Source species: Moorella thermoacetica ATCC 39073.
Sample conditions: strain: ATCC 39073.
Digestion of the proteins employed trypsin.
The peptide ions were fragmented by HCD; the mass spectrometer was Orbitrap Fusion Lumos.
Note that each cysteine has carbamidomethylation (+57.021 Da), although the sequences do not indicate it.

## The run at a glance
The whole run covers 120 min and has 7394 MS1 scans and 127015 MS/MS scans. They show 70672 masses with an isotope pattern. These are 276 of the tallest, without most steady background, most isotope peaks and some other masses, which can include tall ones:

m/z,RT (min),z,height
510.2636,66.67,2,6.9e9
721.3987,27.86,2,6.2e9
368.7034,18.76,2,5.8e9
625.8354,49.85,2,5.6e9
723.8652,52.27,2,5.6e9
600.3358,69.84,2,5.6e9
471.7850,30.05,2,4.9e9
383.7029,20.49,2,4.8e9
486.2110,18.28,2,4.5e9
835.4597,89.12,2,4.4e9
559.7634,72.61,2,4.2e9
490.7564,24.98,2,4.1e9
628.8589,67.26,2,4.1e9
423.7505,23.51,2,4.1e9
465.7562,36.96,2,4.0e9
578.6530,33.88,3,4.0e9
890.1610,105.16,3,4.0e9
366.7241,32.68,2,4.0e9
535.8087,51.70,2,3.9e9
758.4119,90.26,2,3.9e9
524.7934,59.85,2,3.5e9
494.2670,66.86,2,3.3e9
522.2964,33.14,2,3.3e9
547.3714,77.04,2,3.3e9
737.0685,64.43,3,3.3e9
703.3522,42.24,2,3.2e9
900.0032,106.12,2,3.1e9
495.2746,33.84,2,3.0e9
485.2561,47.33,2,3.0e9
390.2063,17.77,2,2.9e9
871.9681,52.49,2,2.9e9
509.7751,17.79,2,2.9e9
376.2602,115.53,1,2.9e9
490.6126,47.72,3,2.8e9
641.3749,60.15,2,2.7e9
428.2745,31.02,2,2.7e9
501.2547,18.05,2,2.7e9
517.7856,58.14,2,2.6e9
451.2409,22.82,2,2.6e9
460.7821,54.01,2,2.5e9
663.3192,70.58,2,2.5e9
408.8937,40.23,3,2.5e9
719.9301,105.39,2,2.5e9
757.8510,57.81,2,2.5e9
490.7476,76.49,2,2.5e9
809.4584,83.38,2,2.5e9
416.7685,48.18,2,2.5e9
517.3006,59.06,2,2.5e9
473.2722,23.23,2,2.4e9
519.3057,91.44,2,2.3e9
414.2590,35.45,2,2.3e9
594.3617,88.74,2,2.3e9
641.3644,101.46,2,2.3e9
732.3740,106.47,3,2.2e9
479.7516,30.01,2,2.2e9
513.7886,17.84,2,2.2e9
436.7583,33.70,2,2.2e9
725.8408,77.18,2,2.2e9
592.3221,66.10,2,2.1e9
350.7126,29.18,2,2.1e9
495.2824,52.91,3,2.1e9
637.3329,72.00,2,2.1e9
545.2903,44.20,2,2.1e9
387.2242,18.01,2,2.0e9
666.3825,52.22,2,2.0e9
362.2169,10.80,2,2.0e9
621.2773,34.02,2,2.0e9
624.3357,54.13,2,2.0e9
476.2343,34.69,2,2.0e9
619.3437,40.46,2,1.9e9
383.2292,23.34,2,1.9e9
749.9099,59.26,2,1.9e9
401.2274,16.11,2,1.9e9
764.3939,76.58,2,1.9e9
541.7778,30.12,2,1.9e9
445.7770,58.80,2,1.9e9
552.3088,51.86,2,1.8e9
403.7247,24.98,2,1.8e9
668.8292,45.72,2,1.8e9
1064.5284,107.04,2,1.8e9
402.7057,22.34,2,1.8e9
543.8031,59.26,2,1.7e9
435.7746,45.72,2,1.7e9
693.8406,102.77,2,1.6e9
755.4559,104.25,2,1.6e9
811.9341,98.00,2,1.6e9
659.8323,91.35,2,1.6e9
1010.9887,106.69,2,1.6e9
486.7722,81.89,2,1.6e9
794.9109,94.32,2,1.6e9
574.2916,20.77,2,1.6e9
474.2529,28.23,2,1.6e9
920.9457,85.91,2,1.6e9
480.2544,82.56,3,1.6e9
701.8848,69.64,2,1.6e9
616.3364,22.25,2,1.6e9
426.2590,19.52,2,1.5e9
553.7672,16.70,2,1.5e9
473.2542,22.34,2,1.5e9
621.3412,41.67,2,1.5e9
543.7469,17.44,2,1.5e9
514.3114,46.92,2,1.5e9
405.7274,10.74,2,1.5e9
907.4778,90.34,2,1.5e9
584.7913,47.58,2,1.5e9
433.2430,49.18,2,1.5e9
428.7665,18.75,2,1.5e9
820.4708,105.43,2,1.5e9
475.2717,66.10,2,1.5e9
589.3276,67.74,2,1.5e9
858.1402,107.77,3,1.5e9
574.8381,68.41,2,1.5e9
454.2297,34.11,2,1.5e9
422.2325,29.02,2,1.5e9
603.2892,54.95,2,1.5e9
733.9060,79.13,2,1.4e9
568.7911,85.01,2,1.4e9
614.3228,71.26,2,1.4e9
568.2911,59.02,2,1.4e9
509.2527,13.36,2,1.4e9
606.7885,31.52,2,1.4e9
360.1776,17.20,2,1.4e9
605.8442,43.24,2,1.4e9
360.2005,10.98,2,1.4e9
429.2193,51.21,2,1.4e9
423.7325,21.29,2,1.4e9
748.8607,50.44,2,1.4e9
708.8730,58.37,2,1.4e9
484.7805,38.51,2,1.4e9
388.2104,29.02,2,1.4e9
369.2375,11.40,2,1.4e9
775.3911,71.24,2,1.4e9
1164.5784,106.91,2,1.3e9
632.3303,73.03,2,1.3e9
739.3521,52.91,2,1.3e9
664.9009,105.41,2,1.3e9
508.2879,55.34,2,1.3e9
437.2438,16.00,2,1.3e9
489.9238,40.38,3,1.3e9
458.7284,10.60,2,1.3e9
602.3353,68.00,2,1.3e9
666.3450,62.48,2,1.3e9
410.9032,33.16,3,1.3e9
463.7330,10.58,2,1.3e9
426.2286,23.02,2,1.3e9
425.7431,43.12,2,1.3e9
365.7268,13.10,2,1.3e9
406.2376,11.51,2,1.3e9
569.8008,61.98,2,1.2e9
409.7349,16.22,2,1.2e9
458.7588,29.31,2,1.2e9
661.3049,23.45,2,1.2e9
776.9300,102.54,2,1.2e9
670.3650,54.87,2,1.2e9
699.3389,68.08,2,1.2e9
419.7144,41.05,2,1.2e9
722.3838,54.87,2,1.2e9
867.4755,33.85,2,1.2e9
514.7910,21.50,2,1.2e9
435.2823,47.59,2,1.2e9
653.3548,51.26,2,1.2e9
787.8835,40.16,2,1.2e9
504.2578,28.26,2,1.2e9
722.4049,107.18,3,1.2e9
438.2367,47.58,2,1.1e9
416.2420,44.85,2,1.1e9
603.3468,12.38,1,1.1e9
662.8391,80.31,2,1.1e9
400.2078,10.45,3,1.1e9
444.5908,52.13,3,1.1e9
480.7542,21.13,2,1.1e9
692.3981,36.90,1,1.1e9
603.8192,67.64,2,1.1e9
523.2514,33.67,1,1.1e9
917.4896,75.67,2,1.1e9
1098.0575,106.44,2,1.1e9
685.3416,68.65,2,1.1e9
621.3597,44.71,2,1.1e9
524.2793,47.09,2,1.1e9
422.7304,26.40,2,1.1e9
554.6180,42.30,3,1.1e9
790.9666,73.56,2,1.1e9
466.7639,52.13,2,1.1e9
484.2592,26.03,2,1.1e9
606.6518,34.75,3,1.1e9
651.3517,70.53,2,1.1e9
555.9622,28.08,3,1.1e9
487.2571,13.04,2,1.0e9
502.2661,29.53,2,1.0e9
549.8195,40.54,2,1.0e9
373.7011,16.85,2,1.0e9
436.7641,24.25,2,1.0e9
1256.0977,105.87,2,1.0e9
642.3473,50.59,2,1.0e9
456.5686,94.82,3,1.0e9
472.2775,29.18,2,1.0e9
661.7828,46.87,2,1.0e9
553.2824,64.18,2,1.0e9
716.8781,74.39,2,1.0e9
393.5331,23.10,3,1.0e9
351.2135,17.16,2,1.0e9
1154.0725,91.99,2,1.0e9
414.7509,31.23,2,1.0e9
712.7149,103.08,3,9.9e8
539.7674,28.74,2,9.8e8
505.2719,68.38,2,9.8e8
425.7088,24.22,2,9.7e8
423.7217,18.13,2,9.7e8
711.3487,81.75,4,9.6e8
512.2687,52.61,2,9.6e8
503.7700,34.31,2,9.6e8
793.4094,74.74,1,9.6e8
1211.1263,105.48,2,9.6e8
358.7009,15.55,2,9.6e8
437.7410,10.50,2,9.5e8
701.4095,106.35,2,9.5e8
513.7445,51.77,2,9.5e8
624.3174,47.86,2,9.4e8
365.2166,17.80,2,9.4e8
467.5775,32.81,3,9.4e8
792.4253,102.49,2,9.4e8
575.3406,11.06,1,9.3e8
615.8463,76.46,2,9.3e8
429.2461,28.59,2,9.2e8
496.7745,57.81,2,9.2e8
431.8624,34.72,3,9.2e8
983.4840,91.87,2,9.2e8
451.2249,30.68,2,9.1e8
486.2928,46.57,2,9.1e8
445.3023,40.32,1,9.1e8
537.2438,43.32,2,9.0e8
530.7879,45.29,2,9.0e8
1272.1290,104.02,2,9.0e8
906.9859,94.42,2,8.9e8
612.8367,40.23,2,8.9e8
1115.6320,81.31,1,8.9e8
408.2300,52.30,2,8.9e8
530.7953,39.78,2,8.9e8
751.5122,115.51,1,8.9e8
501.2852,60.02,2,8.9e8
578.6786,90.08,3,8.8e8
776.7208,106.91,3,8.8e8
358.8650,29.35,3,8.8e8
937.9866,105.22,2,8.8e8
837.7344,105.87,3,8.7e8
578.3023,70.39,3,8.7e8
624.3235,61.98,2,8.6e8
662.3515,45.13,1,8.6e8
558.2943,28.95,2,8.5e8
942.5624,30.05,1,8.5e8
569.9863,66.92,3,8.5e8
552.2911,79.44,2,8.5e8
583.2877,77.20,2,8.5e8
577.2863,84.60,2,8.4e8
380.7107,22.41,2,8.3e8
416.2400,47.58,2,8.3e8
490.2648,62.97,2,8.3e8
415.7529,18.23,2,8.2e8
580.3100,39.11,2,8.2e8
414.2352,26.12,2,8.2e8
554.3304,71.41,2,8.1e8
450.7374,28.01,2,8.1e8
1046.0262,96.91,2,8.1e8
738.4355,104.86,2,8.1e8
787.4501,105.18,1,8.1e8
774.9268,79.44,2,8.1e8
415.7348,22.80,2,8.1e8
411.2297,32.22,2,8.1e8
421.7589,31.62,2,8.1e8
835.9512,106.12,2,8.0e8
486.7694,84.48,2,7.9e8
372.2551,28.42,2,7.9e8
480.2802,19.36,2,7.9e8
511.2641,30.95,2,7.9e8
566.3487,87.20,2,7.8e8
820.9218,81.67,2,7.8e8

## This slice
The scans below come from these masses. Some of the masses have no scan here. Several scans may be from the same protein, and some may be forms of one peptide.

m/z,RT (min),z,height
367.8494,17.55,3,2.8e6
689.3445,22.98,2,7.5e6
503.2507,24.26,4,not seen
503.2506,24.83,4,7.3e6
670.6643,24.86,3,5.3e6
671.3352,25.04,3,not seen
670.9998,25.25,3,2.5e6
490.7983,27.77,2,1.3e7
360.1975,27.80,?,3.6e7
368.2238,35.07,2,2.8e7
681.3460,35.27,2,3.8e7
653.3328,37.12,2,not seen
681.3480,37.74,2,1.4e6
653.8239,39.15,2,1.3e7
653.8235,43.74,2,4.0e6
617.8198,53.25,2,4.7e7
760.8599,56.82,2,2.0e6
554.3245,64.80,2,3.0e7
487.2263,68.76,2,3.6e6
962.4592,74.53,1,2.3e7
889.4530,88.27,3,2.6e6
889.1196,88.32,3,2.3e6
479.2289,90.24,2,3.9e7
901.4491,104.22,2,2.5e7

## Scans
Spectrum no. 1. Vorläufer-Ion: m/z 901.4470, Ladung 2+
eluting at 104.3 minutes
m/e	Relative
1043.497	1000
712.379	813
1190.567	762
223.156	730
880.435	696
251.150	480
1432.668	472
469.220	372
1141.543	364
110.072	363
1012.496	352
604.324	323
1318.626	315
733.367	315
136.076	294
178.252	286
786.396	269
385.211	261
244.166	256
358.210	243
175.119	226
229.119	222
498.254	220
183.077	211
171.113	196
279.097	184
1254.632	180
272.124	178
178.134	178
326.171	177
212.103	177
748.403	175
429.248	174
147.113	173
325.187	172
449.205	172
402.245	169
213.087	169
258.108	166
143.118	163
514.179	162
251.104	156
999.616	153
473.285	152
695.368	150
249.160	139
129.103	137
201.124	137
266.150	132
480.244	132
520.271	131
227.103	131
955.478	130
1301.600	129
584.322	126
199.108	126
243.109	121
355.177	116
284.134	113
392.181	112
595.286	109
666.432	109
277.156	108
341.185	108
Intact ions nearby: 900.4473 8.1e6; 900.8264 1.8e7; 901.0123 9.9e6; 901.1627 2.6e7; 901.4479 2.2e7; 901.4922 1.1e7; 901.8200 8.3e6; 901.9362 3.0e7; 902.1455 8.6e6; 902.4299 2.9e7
What each peak is: 147.11 y1 +K, 244.17 y2 +P, 358.21 y3 +N, 429.25 y4 +A, 712.38 y6 +PW, 955.48 y8 +GW, 1012.50 y9 +G, 1141.54 y10 +E, 1254.63 y11 +I, 171.11 b2 +LG, 385.21 b4 +VD, 129.10 y1-H2O, 341.19 y3-NH3, 143.12 a2, 272.12 int. GVD, 355.18 int. PWA, 392.18 int. DYI, 469.22 int. PWAN, 136.08 imm. Y
Top hit: LGVDYIEGGWPWANPK
Posterior probability: 0.99
Not ruled out: none in contention
Probable co-eluting peptide: EAGLNQFYFEMANIR, 2+, precursor 901.93. Ions: 175.12 y1, 258.11 b3, 402.25 y3, 473.29 y4, 604.32 y5, 733.37 y6, 880.44 y7, 1043.50 y8, 1190.57 y9, 1318.63 y10, 1432.67 y11

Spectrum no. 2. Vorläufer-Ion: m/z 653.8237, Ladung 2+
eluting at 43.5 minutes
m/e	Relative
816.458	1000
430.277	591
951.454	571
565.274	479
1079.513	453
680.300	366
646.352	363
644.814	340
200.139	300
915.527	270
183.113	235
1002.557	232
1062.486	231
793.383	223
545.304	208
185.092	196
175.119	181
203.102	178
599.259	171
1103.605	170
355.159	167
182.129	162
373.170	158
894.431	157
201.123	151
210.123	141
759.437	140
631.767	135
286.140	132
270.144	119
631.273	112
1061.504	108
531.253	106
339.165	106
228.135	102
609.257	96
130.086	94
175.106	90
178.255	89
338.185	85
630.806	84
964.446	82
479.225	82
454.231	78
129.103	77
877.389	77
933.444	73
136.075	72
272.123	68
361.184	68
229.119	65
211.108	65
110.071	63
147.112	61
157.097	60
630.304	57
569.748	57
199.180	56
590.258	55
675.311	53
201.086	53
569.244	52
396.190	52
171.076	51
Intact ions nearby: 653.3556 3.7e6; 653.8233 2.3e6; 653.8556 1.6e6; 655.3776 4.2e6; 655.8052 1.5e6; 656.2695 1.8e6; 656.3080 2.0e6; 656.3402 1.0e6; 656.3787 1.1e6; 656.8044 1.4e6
What each peak is: 175.12 y1 +R, 361.18 y3 +GE, 565.27 y5 +GF, 680.30 y6 +N[+0.9840], 793.38 y7 +I, 894.43 y8 +T, 951.45 y9 +G, 1079.51 y10 +Q, 228.14 b2 +QV, 933.44 y9-H2O, 1061.50 y10-H2O, 1062.49 y10-NH3, 531.25 y10-H2O^2, 210.12 b2-H2O, 211.11 b2-NH3, 338.19 b3-H2O, 339.17 b3-NH3, 396.19 b4-NH3, 200.14 a2, 644.81 parent-H2O^2, 286.14 int. IN[+0.9840]G
Top hit: QVQGTIN[+0.9840]GFGER
Posterior probability: 0.99
Not ruled out: none in contention

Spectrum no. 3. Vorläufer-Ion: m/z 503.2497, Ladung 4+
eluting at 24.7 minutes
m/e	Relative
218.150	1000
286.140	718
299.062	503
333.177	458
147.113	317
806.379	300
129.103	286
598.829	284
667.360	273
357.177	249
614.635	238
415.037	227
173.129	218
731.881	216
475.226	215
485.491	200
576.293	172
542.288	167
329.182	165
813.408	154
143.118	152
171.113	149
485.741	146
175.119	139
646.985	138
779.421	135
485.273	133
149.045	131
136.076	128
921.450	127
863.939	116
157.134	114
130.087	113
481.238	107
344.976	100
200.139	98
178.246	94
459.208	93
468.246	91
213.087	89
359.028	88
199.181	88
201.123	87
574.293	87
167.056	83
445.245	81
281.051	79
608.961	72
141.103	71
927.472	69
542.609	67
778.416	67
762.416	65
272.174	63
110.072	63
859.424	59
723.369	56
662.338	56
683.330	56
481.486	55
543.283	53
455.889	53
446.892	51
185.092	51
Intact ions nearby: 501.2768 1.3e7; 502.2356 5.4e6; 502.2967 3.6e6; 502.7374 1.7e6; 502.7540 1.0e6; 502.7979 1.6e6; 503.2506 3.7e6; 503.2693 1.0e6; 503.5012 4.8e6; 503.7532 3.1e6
What each peak is: 175.12 y1 +R, 475.23 y4 +GNE, 574.29 y5 +V, 927.47 y8 +PQQ, 542.29 y9^2 +R, 598.83 y10^2 +I, 667.36 y11^2 +H, 445.25 y11^3, 731.88 y12^2 +E, 813.41 y13^2 +Y, 542.61 y13^3, 863.94 y14^2 +T, 576.29 y14^3, 921.45 y15^2 +D, 614.64 y15^3, 646.99 y16^3 +P, 485.49 y16^4, 723.37 y12-NH3^2, 141.10 a2, 110.07 imm. H, 136.08 imm. Y, 485.74 y16^4 13C
Top hit: APDTYEHIRPQQVGNER
Posterior probability: 0.99
Not ruled out: none in contention

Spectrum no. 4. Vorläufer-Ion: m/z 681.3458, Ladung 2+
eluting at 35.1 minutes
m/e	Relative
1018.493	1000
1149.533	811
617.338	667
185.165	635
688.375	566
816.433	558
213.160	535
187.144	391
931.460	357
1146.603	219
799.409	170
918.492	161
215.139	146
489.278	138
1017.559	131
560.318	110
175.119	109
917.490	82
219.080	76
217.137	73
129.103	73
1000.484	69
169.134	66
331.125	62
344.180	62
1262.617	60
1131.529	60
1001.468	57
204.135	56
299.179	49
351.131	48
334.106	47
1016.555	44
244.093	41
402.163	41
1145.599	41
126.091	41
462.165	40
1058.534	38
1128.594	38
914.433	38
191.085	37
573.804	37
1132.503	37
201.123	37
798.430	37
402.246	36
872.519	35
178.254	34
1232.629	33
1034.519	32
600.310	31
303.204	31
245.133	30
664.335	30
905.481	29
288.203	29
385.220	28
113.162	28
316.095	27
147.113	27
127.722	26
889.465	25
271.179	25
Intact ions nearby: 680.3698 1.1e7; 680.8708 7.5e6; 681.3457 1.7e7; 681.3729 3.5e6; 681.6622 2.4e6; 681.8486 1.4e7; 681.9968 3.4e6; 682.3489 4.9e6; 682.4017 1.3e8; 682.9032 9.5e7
What each peak is: 175.12 y1 +R, 288.20 y2 +L, 402.25 y3 +N, 489.28 y4 +S, 560.32 y5 +A, 617.34 y6 +G, 688.38 y7 +A, 816.43 y8 +Q, 931.46 y9 +D, 1018.49 y10 +S, 1149.53 y11 +M, 1262.62 y12 +L, 213.16 b2 +VL, 271.18 y2-NH3, 385.22 y3-NH3, 600.31 y6-NH3, 798.43 y8-H2O, 799.41 y8-NH3, 914.43 y9-NH3, 1000.48 y10-H2O, 1001.47 y10-NH3, 1131.53 y11-H2O, 1132.50 y11-NH3, 185.17 a2, 191.09 int. MS-CO, 217.14 int. LM-CO, 219.08 int. MS, 244.09 int. DQ, 245.13 int. LM, 316.10 int. MSD-H2O, 331.13 int. SDQ, 334.11 int. MSD, 402.16 int. SDQA, 462.17 int. MSDQ
Top hit: VLMSDQAGASNLR
Posterior probability: 0.99
Not ruled out: none in contention

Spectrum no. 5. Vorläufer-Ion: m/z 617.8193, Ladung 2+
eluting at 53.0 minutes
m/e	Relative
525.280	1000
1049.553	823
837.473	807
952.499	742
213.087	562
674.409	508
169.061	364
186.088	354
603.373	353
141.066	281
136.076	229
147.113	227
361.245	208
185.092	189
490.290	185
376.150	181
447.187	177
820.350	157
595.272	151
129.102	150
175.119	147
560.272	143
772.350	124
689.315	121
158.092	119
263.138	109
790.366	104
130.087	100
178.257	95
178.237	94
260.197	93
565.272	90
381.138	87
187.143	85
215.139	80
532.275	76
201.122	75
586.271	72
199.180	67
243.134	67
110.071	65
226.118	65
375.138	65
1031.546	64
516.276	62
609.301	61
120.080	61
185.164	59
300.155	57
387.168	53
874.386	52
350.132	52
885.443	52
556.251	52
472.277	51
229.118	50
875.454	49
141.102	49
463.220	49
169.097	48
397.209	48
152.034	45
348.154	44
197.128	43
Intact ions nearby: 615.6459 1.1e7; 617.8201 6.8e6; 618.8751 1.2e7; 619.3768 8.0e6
What each peak is: 147.11 y1 +K, 260.20 y2 +L, 361.25 y3 +T, 490.29 y4 +E, 603.37 y5 +L, 674.41 y6 +A, 837.47 y7 +Y, 952.50 y8 +D, 1049.55 y9 +P, 525.28 y9^2, 186.09 b2 +AN, 129.10 y1-H2O, 130.09 y1-NH3, 472.28 y4-H2O, 1031.55 y9-H2O, 516.28 y9-H2O^2, 169.06 b2-NH3, 381.14 b4-NH3, 158.09 a2, 609.30 parent-NH3^2, 185.09 int. PD-CO, 187.14 int. TL-CO, 197.13 int. TL-H2O, 213.09 int. PD, 215.14 int. TL, 243.13 int. LE, 350.13 int. DYA, 376.15 int. PDY, 447.19 int. PDYA, 463.22 int. DYAL, 560.27 int. PDYAL, 689.32 int. PDYALE, 136.08 imm. Y
Top hit: ANPDYALETLK
Posterior probability: 0.99
Not ruled out: none in contention

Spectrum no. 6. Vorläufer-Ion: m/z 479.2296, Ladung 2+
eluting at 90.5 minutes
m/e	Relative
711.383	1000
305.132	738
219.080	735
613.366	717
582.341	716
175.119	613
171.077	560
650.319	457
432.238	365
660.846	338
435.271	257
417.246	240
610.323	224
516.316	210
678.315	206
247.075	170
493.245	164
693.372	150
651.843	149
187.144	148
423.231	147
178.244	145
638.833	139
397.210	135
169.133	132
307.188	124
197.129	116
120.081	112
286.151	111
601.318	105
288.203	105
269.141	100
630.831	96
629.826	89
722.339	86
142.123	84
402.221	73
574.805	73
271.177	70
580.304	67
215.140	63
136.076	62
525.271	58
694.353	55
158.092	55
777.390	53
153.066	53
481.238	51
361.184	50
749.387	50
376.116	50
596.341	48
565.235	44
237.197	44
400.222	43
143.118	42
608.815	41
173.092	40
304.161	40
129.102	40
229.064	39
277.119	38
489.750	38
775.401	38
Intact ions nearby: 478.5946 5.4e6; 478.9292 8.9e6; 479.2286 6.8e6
What each peak is: 175.12 y1 +R, 288.20 y2 +L, 435.27 y3 +F, 582.34 y4 +F, 711.38 y5 +E, 247.08 b2 +DM, 376.12 b3 +E, 158.09 y1-NH3, 271.18 y2-NH3, 693.37 y5-H2O, 694.35 y5-NH3, 229.06 b2-H2O, 219.08 a2, 120.08 imm. F
Top hit: DMEFFLR
Posterior probability: 0.99
Not ruled out: none in contention

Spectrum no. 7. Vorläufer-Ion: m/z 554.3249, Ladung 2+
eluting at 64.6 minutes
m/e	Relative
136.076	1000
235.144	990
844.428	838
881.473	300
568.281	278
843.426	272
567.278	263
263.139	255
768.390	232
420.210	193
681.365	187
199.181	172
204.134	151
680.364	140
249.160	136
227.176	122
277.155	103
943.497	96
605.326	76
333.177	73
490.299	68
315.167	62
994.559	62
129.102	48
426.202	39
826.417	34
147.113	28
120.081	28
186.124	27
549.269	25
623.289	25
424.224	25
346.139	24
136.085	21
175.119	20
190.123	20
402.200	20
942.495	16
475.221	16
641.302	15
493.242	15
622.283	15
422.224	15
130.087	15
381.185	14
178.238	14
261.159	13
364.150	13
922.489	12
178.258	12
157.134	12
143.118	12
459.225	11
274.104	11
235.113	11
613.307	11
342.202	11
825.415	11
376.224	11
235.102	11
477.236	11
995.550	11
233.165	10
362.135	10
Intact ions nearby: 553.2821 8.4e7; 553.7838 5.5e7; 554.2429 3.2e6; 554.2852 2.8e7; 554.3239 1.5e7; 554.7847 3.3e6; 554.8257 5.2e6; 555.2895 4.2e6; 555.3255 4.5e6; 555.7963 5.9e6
What each peak is: 175.12 y1 +R, 490.30 y4 +TTL, 605.33 y5 +D, 768.39 y6 +Y, 881.47 y7 +I, 994.56 y8 +L, 227.18 b2 +IL, 199.18 a2, 136.08 imm. Y
Top hit: ILIYDTTLR
Posterior probability: 0.99
Not ruled out: none in contention
Probable co-eluting peptide: YVYLFSEGK, 2+, precursor 553.28. Ions: 147.11 y1, 204.13 y2, 263.14 b2, 333.18 y3, 420.21 y4, 426.20 b3, 567.28 y5, 680.36 y6, 843.43 y7, 942.50 y8

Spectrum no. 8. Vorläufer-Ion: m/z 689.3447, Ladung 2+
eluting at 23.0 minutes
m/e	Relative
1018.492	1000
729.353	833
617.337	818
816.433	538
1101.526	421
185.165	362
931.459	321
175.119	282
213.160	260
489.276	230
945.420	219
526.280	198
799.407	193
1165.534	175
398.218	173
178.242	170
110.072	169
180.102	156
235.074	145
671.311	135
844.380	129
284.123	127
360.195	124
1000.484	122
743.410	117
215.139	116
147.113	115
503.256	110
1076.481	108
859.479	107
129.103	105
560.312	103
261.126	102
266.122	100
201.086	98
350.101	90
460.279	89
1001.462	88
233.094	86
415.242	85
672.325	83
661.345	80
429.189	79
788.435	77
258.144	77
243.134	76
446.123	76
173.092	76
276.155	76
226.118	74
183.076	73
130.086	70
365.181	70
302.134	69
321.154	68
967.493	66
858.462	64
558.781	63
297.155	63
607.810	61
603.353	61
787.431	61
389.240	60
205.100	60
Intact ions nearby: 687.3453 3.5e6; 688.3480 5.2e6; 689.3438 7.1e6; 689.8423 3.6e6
Against scan 4, the neutral mass is about 16.00 Da heavier. Recurring here: scan 4's b2, y1, y4, y5, y6, y8, y9 and y10. Shifted by that mass: scan 4's y11 to 1165.53.
What each peak is: 175.12 y1 +R, 489.28 y4 +SNL, 560.31 y5 +A, 617.34 y6 +G, 816.43 y8 +QA, 931.46 y9 +D, 1018.49 y10 +S, 1165.53 y11 +M[+15.9949], 213.16 b2 +VL, 360.20 b3 +M[+15.9949], 799.41 y8-NH3, 1000.48 y10-H2O, 1001.46 y10-NH3, 1101.53 y11-CH4SO, 185.17 a2, 235.07 int. M[+15.9949]S, 261.13 int. LM[+15.9949], 350.10 int. M[+15.9949]SD
Top hit: VLM[+15.9949]SDQAGASNLR
Posterior probability: 0.99
Not ruled out: none in contention
Probable co-eluting peptide: EATMTDPEEAQR, 2+, precursor 689.30. Ions: 201.09 b2, 302.13 b3, 503.26 y4, 729.35 y6, 844.38 y7

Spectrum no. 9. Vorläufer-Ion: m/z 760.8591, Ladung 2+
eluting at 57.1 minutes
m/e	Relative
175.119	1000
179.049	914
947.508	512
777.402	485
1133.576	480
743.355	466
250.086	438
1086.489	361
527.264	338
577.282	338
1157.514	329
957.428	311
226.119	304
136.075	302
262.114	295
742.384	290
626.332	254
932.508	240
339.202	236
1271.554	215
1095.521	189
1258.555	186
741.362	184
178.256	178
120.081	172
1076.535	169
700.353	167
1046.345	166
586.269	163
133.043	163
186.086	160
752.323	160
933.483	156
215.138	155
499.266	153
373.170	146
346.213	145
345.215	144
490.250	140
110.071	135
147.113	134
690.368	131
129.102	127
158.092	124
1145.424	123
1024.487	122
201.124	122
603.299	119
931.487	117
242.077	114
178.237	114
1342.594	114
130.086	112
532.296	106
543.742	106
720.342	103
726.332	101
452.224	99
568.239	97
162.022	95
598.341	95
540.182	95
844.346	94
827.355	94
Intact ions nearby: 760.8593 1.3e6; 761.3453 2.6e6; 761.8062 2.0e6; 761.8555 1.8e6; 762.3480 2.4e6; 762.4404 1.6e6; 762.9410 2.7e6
What each peak is: 147.11 y1 +K, 490.25 y4 +VED, 577.28 y5 +S, 690.37 y6 +L, 777.40 y7 +S, 947.51 y9 +GI, 1076.54 y10 +E, 1133.58 y11 +G, 129.10 y1-H2O, 130.09 y1-NH3, 373.17 y3-H2O, 242.08 b3-H2O
Top hit: DGSQGEGISLSVEDK
Posterior probability: 0.99
Not ruled out: none in contention

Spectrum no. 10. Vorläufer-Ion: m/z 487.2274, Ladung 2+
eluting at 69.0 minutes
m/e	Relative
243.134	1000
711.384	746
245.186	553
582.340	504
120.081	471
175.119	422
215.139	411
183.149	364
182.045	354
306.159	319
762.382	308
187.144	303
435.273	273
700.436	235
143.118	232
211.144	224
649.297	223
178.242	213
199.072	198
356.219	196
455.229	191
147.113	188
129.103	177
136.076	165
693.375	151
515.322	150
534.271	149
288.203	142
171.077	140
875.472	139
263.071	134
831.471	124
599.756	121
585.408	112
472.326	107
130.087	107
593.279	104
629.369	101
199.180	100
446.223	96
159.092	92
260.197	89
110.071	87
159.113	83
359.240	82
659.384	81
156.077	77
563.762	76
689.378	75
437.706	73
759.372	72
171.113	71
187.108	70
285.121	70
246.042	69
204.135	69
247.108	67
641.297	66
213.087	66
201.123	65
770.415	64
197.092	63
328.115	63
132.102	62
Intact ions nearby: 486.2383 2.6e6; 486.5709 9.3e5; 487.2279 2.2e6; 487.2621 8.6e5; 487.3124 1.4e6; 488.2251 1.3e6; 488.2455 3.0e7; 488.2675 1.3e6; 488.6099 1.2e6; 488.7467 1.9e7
Compared with scan 6, the neutral mass is about 16.00 Da heavier. The peaks in common include scan 6's y1, y2, y3, y4 and y5. Moved by the same mass: that scan's b2 to 263.07.
What each peak is: 175.12 y1 +R, 288.20 y2 +L, 435.27 y3 +F, 582.34 y4 +F, 711.38 y5 +E, 263.07 b2 +DM[+15.9949], 693.38 y5-H2O, 199.07 b2-CH4SO, 328.12 b3-CH4SO, 455.23 parent-CH4SO^2, 120.08 imm. F
Top hit: DM[+15.9949]EFFLR
Posterior probability: 0.99
Not ruled out: none in contention
Probable co-eluting peptide: AAMDLILAR, 2+, precursor 487.28. Ions: 359.24 y3, 472.33 y4, 585.41 y5, 700.44 y6

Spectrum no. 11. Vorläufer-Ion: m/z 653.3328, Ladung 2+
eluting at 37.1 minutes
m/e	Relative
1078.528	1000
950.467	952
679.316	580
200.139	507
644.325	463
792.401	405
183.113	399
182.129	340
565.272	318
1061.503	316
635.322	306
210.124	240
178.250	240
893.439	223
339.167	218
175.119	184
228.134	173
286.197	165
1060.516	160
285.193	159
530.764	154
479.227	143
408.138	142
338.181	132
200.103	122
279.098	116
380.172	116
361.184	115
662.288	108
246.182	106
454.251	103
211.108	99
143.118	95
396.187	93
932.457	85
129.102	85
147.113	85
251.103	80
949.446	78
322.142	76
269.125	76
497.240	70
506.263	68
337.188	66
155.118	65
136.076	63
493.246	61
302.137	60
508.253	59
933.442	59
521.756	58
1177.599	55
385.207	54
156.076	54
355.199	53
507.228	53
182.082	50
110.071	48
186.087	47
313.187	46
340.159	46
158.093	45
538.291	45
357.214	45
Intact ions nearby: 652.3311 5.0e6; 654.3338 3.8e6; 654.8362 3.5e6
Against scan 2, this peptide measures about 0.98 Da lighter. Shared peaks include that scan's b2, y1, y3 and y5. Moved by the same mass: scan 2's y6 to 679.32, y7 to 792.40, y8 to 893.44, y9 to 950.47, y10 to 1078.53.
What each peak is: 175.12 y1 +R, 361.18 y3 +GE, 508.25 y4 +F, 565.27 y5 +G, 679.32 y6 +N, 340.16 y6^2, 792.40 y7 +I, 893.44 y8 +T, 950.47 y9 +G, 1078.53 y10 +Q, 1177.60 y11 +V, 228.13 b2 +QV, 158.09 y1-NH3, 662.29 y6-NH3, 932.46 y9-H2O, 933.44 y9-NH3, 1060.52 y10-H2O, 1061.50 y10-NH3, 530.76 y10-H2O^2, 210.12 b2-H2O, 211.11 b2-NH3, 338.18 b3-H2O, 339.17 b3-NH3, 396.19 b4-NH3, 497.24 b5-NH3, 200.14 a2, 644.33 parent-H2O^2, 186.09 int. QG
Top hit: QVQGTINGFGER
Posterior probability: 0.99
Not ruled out: none in contention

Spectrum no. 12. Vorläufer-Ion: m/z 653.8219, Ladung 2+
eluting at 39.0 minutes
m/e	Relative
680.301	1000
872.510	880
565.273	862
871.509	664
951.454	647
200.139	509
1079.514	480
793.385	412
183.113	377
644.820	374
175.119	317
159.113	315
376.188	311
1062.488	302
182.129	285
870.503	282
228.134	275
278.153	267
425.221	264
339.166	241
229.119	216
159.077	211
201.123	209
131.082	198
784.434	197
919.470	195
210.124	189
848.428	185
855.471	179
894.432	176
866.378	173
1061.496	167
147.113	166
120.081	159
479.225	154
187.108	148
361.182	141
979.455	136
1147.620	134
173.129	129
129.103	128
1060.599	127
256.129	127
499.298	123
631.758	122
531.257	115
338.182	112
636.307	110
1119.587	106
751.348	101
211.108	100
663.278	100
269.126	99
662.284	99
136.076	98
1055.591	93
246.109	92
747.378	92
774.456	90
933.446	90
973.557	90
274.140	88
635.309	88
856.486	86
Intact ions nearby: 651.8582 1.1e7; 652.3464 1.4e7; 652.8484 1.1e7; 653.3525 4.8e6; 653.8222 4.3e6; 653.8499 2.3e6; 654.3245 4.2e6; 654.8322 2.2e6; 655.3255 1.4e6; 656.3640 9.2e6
Same precursor as scan 2, but 5 min earlier. Shared peaks include scan 2's y1, y3, y5, y6, y7, y8, y9 and y10.
What each peak is: 175.12 y1 +R, 361.18 y3 +GE, 565.27 y5 +GF, 680.30 y6 +N[+0.9840], 793.39 y7 +I, 894.43 y8 +T, 951.45 y9 +G, 1079.51 y10 +Q, 228.13 b2 +QV, 662.28 y6-H2O, 663.28 y6-NH3, 933.45 y9-H2O, 1061.50 y10-H2O, 1062.49 y10-NH3, 531.26 y10-H2O^2, 210.12 b2-H2O, 211.11 b2-NH3, 338.18 b3-H2O, 339.17 b3-NH3, 200.14 a2, 644.82 parent-H2O^2, 131.08 int. GT-CO, 159.08 int. GT, 201.12 int. IN[+0.9840]-CO, 229.12 int. IN[+0.9840], 120.08 imm. F
Top hit: QVQGTIN[+0.9840]GFGER
Posterior probability: 0.99
Not ruled out: none in contention

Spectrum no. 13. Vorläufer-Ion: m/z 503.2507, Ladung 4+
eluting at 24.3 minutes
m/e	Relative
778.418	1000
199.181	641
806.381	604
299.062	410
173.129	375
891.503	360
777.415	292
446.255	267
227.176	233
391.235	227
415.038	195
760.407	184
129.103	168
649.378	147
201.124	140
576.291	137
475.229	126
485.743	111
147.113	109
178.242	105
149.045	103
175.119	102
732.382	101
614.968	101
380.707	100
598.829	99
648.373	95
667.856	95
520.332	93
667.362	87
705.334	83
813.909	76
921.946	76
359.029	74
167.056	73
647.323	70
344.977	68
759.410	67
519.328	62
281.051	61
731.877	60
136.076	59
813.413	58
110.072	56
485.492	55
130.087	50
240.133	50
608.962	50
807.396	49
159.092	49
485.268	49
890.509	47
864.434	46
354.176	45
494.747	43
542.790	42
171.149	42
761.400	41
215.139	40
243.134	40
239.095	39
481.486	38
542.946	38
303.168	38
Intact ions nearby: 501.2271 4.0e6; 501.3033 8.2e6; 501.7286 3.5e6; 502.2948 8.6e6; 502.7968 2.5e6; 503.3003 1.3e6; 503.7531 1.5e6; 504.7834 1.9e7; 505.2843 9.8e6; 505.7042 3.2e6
The same precursor as scan 3 and at about the same time. Recurring here: scan 3's y1, y4, y10^2, y11^2, y12^2, y13^2, y14^3 and y16^4.
What each peak is: 175.12 y1 +R, 475.23 y4 +GNE, 598.83 y10^2, 667.36 y11^2 +H, 731.88 y12^2 +E, 813.41 y13^2 +Y, 576.29 y14^3 +T, 485.49 y16^4 +PD, 110.07 imm. H, 136.08 imm. Y, 485.74 y16^4 13C, 732.38 y12^2 13C, 813.91 y13^2 13C
Top hit: APDTYEHIRPQQVGNER
Posterior probability: 0.90
Not ruled out: none in contention
Probable co-eluting peptide: LLEEKPFK, 2+, precursor 502.30. Ions: 147.11 y1, 227.18 b2, 391.24 y3, 519.33 y4, 648.37 y5, 777.42 y6

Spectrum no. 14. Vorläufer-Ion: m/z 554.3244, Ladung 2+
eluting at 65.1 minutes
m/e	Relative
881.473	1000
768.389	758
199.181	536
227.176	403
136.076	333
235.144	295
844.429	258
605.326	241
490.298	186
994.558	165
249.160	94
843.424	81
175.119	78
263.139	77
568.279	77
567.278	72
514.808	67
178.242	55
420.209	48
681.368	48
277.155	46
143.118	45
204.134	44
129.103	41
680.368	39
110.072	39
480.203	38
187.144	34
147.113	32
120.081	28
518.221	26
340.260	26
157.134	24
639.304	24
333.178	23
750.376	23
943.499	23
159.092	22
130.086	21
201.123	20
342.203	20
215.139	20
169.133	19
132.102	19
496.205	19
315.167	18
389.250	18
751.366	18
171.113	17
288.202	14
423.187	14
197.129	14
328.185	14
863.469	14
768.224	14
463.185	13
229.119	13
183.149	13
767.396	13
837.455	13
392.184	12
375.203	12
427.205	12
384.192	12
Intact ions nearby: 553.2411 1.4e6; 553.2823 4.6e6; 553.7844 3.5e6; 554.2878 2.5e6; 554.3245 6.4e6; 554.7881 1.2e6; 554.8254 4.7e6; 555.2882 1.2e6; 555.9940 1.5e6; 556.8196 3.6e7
The same precursor as scan 7. The peaks in common include that scan's b2, y1, y4, y5, y6, y7 and y8.
What each peak is: 175.12 y1 +R, 288.20 y2 +L, 389.25 y3 +T, 490.30 y4 +T, 605.33 y5 +D, 768.39 y6 +Y, 881.47 y7 +I, 994.56 y8 +L, 227.18 b2 +IL, 340.26 b3 +I, 750.38 y6-H2O, 751.37 y6-NH3, 863.47 y7-H2O, 199.18 a2, 187.14 int. TL-CO, 197.13 int. TL-H2O, 215.14 int. TL, 249.16 int. IY-CO, 277.16 int. IY, 392.18 int. IYD, 136.08 imm. Y
Top hit: ILIYDTTLR
Posterior probability: 0.99
Not ruled out: none in contention
Probable co-eluting peptide: YVYLFSEGK, 2+, precursor 553.28. Ions: 147.11 y1, 204.13 y2, 263.14 b2, 333.18 y3, 420.21 y4, 567.28 y5, 843.42 y7

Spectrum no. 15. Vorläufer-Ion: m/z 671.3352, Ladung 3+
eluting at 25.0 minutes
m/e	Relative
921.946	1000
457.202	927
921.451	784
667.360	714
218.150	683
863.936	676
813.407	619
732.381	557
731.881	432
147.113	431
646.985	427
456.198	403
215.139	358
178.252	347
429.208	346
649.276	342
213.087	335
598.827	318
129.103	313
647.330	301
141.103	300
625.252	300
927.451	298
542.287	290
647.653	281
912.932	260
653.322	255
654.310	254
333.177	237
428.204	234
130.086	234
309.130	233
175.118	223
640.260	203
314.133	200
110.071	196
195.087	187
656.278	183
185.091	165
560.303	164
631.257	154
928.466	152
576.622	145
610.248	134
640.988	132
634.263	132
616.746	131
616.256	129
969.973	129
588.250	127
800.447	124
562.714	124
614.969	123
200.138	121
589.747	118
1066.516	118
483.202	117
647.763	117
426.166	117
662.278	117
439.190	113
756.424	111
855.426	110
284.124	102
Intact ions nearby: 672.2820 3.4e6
What each peak is: 175.12 y1 +R, 927.45 y8, 542.29 y9^2 +R, 598.83 y10^2 +I, 667.36 y11^2 +H, 731.88 y12^2 +E, 813.41 y13^2 +Y, 863.94 y14^2 +T, 921.45 y15^2 +D, 969.97 y16^2 +P, 646.99 y16^3, 284.12 b3 +APD, 855.43 y14-NH3^2, 912.93 y15-NH3^2, 141.10 a2, 314.13 int. PDT, 110.07 imm. H, 732.38 y12^2 13C, 921.95 y15^2 13C
Top hit: APDTYEHIRPQQVGNER at M+2
Posterior probability: 0.99
Not ruled out: none in contention

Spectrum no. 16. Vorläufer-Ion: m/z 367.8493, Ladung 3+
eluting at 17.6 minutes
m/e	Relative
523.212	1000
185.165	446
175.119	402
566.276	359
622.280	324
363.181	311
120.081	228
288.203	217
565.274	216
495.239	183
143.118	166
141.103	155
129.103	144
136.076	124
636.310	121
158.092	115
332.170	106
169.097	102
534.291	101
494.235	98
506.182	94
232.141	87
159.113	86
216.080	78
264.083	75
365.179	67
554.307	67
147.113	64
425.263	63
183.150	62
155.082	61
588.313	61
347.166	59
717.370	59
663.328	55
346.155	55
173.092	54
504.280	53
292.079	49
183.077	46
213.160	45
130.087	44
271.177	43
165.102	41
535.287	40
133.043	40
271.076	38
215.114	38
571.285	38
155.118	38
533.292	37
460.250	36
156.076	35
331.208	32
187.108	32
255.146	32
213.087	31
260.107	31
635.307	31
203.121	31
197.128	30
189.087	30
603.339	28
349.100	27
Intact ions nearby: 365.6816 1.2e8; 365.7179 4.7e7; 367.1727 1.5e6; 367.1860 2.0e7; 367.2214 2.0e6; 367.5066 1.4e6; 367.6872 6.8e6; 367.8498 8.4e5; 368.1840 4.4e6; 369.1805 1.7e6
What each peak is: 175.12 y1 +R, 288.20 y2 +I, 425.26 y3 +H, 554.31 y4 +E, 717.37 y5 +Y, 169.10 b2 +AP, 158.09 y1-NH3, 271.18 y2-NH3, 141.10 a2, 136.08 imm. Y
Top hit: APDTYEHIR
Posterior probability: 0.99
Not ruled out: none in contention

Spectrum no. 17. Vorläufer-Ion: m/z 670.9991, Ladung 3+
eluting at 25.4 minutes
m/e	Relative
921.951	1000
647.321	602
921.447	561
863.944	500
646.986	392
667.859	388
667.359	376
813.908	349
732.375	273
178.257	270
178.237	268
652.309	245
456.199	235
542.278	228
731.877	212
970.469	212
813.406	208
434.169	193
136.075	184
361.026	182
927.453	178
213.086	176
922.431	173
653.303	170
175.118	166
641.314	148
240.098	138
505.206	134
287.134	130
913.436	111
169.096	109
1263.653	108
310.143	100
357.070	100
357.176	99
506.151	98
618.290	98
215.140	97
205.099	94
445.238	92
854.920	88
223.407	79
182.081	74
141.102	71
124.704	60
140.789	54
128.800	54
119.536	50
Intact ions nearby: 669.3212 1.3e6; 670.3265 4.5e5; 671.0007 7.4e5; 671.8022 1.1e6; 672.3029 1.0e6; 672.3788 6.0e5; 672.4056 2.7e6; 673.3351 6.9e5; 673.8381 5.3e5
What each peak is: 175.12 y1 +R, 927.45 y8, 542.28 y9^2 +R, 667.36 y11^2 +HI, 731.88 y12^2 +E, 813.41 y13^2 +Y, 863.94 y14^2 +T, 921.45 y15^2 +D, 646.99 y16^3 +P, 169.10 b2 +AP, 287.13 y2-NH3, 854.92 y14-H2O^2, 141.10 a2, 136.08 imm. Y, 647.32 y16^3 13C, 667.86 y11^2 13C, 732.38 y12^2 13C, 813.91 y13^2 13C, 921.95 y15^2 13C
Top hit: APDTYEHIRPQQVGNER at M+1
Posterior probability: 0.99
Not ruled out: none in contention

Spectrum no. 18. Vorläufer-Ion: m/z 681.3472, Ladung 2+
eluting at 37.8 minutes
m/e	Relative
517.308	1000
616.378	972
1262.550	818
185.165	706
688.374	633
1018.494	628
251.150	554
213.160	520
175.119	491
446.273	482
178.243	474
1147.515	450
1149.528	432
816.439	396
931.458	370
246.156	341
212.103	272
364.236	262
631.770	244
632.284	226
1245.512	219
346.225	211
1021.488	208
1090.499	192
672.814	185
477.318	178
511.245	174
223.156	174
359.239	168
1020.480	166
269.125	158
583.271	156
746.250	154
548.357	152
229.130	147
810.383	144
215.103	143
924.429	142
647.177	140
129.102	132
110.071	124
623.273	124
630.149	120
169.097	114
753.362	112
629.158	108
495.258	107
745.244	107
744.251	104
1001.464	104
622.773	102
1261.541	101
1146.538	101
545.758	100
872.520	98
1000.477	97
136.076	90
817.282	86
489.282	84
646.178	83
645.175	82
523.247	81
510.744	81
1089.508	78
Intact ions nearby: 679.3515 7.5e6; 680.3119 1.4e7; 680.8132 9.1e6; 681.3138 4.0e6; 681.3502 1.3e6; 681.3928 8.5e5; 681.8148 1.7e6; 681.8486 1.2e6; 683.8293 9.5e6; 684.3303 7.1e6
The same precursor as scan 4, but 3 min later. Recurring here: scan 4's b2, y1, y4, y7, y8, y9, y10 and y11.
What each peak is: 175.12 y1 +R, 489.28 y4 +SNL, 688.37 y7 +AGA, 816.44 y8 +Q, 931.46 y9 +D, 1018.49 y10 +S, 1149.53 y11 +M, 213.16 b2 +VL, 1000.48 y10-H2O, 1001.46 y10-NH3, 185.17 a2
Top hit: VLMSDQAGASNLR
Posterior probability: 0.99
Not ruled out: none in contention

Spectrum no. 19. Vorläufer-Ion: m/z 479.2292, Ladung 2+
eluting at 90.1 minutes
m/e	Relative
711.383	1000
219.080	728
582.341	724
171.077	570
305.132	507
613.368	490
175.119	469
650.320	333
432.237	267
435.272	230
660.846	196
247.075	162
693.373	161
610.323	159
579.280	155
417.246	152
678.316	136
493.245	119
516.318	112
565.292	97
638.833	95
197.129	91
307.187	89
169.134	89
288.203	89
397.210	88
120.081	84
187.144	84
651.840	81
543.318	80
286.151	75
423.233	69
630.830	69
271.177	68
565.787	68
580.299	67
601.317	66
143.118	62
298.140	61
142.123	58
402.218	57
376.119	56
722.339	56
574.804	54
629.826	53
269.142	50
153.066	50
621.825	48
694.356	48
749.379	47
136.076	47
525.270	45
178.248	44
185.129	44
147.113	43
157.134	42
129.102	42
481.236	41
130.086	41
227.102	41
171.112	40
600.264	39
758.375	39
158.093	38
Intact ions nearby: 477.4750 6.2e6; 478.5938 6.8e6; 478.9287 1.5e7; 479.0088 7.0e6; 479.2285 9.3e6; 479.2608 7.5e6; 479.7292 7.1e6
The same precursor as scan 6 and at about the same time. Shared peaks include scan 6's b2, b3, y1, y2, y3, y4 and y5.
What each peak is: 175.12 y1 +R, 288.20 y2 +L, 435.27 y3 +F, 582.34 y4 +F, 711.38 y5 +E, 247.08 b2 +DM, 376.12 b3 +E, 158.09 y1-NH3, 271.18 y2-NH3, 693.37 y5-H2O, 694.36 y5-NH3, 219.08 a2, 120.08 imm. F
Top hit: DMEFFLR
Posterior probability: 0.99
Not ruled out: none in contention

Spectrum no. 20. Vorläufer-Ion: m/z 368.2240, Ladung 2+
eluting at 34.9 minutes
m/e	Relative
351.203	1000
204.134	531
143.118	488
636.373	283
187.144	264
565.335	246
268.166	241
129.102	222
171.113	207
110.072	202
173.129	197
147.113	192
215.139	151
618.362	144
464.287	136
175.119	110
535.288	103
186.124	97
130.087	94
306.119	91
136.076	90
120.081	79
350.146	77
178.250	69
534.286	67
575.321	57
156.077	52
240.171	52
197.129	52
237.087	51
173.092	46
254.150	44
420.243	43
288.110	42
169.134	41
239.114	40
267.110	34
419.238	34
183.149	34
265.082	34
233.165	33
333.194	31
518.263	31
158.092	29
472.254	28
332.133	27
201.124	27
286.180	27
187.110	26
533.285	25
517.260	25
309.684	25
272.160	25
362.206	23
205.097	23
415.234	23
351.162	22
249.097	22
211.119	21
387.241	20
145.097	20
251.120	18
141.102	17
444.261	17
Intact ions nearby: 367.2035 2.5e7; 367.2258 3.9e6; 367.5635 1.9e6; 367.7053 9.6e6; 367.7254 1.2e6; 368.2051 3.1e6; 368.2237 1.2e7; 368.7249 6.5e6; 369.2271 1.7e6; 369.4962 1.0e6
What each peak is: 147.11 y1 +K, 204.13 y2 +G, 351.20 y3 +F, 464.29 y4 +I, 565.34 y5 +T, 636.37 y6 +A, 171.11 b2 +VA, 272.16 b3 +T, 129.10 y1-H2O, 130.09 y1-NH3, 186.12 y2-H2O, 187.11 y2-NH3, 333.19 y3-H2O, 618.36 y6-H2O, 309.68 y6-H2O^2, 254.15 b3-H2O, 143.12 a2, 145.10 int. AT-CO, 173.09 int. AT, 187.14 int. TI-CO, 197.13 int. TI-H2O, 205.10 int. FG, 215.14 int. TI, 362.21 int. TIF, 120.08 imm. F
Top hit: VATIFGK
Posterior probability: 0.99
Not ruled out: none in contention

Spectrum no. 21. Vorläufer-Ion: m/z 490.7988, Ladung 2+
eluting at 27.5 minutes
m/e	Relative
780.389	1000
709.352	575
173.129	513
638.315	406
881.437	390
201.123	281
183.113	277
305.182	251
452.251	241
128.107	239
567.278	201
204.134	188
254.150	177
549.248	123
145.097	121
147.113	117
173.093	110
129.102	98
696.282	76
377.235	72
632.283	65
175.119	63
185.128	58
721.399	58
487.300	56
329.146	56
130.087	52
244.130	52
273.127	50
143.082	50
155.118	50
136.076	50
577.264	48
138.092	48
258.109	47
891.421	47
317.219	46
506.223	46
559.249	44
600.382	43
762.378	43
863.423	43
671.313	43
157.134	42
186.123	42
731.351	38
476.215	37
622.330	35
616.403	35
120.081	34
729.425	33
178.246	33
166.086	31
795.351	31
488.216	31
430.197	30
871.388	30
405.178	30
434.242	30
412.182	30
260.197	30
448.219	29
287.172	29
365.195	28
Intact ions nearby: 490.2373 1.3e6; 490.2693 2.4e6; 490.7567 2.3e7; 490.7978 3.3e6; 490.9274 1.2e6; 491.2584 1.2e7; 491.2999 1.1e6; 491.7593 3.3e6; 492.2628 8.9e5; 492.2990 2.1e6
What each peak is: 147.11 y1 +K, 260.20 y2 +L, 616.40 y6, 377.24 y7^2 +H, 365.20 b4, 622.33 b7 +VSA, 721.40 b8 +V, 129.10 y1-H2O, 130.09 y1-NH3
Top hit: GGIHVSAVLK
Posterior probability: 0.90
Not ruled out: none in contention
Probable co-eluting peptide: VTAAADFTGK, 2+, precursor 490.76. Ions: 201.12 b2, 204.13 y2, 305.18 y3, 452.25 y4, 567.28 y5, 638.32 y6, 709.35 y7, 780.39 y8, 881.44 y9

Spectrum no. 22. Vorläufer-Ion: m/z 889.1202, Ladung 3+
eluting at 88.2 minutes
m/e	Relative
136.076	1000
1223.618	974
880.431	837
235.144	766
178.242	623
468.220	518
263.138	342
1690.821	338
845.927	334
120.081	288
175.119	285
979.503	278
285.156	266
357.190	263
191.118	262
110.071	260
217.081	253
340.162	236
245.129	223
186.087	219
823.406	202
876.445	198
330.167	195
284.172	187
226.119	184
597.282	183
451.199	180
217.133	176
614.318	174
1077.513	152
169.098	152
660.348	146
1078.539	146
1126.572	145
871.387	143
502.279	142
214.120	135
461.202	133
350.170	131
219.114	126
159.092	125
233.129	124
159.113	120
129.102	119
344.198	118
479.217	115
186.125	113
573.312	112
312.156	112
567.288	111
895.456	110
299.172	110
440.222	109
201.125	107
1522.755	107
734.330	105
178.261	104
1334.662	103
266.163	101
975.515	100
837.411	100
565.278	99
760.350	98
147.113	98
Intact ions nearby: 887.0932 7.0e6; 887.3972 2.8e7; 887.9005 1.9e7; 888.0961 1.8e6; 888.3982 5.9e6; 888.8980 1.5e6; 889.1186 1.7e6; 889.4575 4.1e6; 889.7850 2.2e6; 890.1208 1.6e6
What each peak is: 147.11 y1 +K, 284.17 y2 +H, 502.28 y4 +FA, 573.31 y5 +A, 660.35 y6 +S, 823.41 y7 +Y, 880.43 y8 +G, 979.50 y9 +V, 1126.57 y10 +F, 1223.62 y11 +P, 1522.76 y14 +GNQ, 1690.82 y16 +PA, 845.93 y16^2, 895.46 y17^2 +V, 263.14 b2 +YV, 350.17 b3 +S, 479.22 b4 +E, 876.45 b8, 975.52 b9 +V, 129.10 y1-H2O, 266.16 y2-H2O, 1334.66 y12-NH3, 837.41 y16-NH3^2, 245.13 b2-H2O, 461.20 b4-H2O, 760.35 b7-NH3, 235.14 a2, 169.10 int. PA, 186.09 int. AN, 186.13 int. NV-CO, 191.12 int. AF-CO, 214.12 int. NV, 217.08 int. SE, 219.11 int. AF, 226.12 int. QP, 285.16 int. ANV, 299.17 int. IAN, 312.16 int. SEI-H2O, 330.17 int. SEI, 340.16 int. NQP, 344.20 int. PFV, 468.22 int. PAGNQ, 110.07 imm. H, 120.08 imm. F, 136.08 imm. Y
Top hit: YVSEIANVVPAGNQPFVGYSAFAHK
Posterior probability: 0.99
Not ruled out: none in contention

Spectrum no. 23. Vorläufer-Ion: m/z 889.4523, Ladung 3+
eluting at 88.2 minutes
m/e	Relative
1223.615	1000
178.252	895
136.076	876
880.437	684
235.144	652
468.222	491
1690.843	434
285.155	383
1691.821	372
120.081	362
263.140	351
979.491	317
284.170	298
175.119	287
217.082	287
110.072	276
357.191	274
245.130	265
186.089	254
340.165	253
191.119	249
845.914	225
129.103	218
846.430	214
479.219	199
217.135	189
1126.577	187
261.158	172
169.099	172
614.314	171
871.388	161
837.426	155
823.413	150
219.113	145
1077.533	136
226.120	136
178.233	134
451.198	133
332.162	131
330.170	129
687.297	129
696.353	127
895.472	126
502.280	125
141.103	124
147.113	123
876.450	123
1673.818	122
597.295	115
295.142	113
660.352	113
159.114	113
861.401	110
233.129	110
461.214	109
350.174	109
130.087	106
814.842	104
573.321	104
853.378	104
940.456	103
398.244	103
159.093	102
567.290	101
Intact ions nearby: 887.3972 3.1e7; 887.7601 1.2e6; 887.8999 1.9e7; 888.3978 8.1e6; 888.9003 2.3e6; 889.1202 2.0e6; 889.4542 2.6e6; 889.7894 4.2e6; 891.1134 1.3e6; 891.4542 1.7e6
What each peak is: 147.11 y1 +K, 284.17 y2 +H, 502.28 y4 +FA, 573.32 y5 +A, 660.35 y6 +S, 823.41 y7 +Y, 880.44 y8 +G, 979.49 y9 +V, 1126.58 y10 +F, 1223.62 y11 +P, 1690.84 y16, 845.91 y16^2, 895.47 y17^2 +V, 263.14 b2 +YV, 350.17 b3 +S, 479.22 b4 +E, 876.45 b8, 129.10 y1-H2O, 130.09 y1-NH3, 1673.82 y16-NH3, 837.43 y16-NH3^2, 245.13 b2-H2O, 332.16 b3-H2O, 461.21 b4-H2O, 235.14 a2, 141.10 int. PA-CO, 169.10 int. PA, 186.09 int. AN, 191.12 int. AF-CO, 217.08 int. SE, 219.11 int. AF, 226.12 int. QP, 285.16 int. ANV, 330.17 int. SEI, 340.17 int. NQP, 398.24 int. IANV, 468.22 int. PAGNQ, 110.07 imm. H, 120.08 imm. F, 136.08 imm. Y
Top hit: YVSEIANVVPAGNQPFVGYSAFAHK at M+1
Posterior probability: 0.98
Not ruled out: none in contention

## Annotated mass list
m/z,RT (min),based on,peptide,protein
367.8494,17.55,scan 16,APDTYEHIR,Citramalate synthase (Q2RGA1)
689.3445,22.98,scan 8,VLM[+15.9949]SDQAGASNLR,Citramalate synthase (Q2RGA1)
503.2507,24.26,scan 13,APDTYEHIRPQQVGNER,Citramalate synthase (Q2RGA1)
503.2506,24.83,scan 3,APDTYEHIRPQQVGNER,Citramalate synthase (Q2RGA1)
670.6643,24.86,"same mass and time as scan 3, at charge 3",APDTYEHIRPQQVGNER,Citramalate synthase (Q2RGA1)
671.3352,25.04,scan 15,APDTYEHIRPQQVGNER at M+2,Citramalate synthase (Q2RGA1)
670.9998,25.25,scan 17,APDTYEHIRPQQVGNER at M+1,Citramalate synthase (Q2RGA1)
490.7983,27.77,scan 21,GGIHVSAVLK,Citramalate synthase (Q2RGA1)
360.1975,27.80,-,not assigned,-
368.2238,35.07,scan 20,VATIFGK,Citramalate synthase (Q2RGA1)
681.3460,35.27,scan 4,VLMSDQAGASNLR,Citramalate synthase (Q2RGA1)
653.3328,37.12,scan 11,QVQGTINGFGER,Citramalate synthase (Q2RGA1)
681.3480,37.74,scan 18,VLMSDQAGASNLR,Citramalate synthase (Q2RGA1)
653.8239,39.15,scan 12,QVQGTIN[+0.9840]GFGER,Citramalate synthase (Q2RGA1)
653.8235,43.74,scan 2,QVQGTIN[+0.9840]GFGER,Citramalate synthase (Q2RGA1)
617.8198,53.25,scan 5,ANPDYALETLK,Citramalate synthase (Q2RGA1)
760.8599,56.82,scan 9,DGSQGEGISLSVEDK,Citramalate synthase (Q2RGA1)
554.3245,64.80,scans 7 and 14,ILIYDTTLR,Citramalate synthase (Q2RGA1)
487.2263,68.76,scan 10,DM[+15.9949]EFFLR,Citramalate synthase (Q2RGA1)
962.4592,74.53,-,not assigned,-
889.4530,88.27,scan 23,YVSEIANVVPAGNQPFVGYSAFAHK at M+1,Citramalate synthase (Q2RGA1)
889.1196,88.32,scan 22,YVSEIANVVPAGNQPFVGYSAFAHK,Citramalate synthase (Q2RGA1)
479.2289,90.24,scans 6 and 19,DMEFFLR,Citramalate synthase (Q2RGA1)
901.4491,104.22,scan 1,LGVDYIEGGWPWANPK,Citramalate synthase (Q2RGA1)

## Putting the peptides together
- Scans 1, 2, 3, 4, 5, 6, 7, 8, 9, 10, 11, 12, 13, 14, 15, 16, 17, 18, 19, 20, 21, 22 and 23: 12 peptides of Citramalate synthase (Moth_2251, Q2RGA1). These scans cover residues 5-28, 38-60, 100-106, 154-164, 228-239, 275-326 and 328-340 of its 533 residues.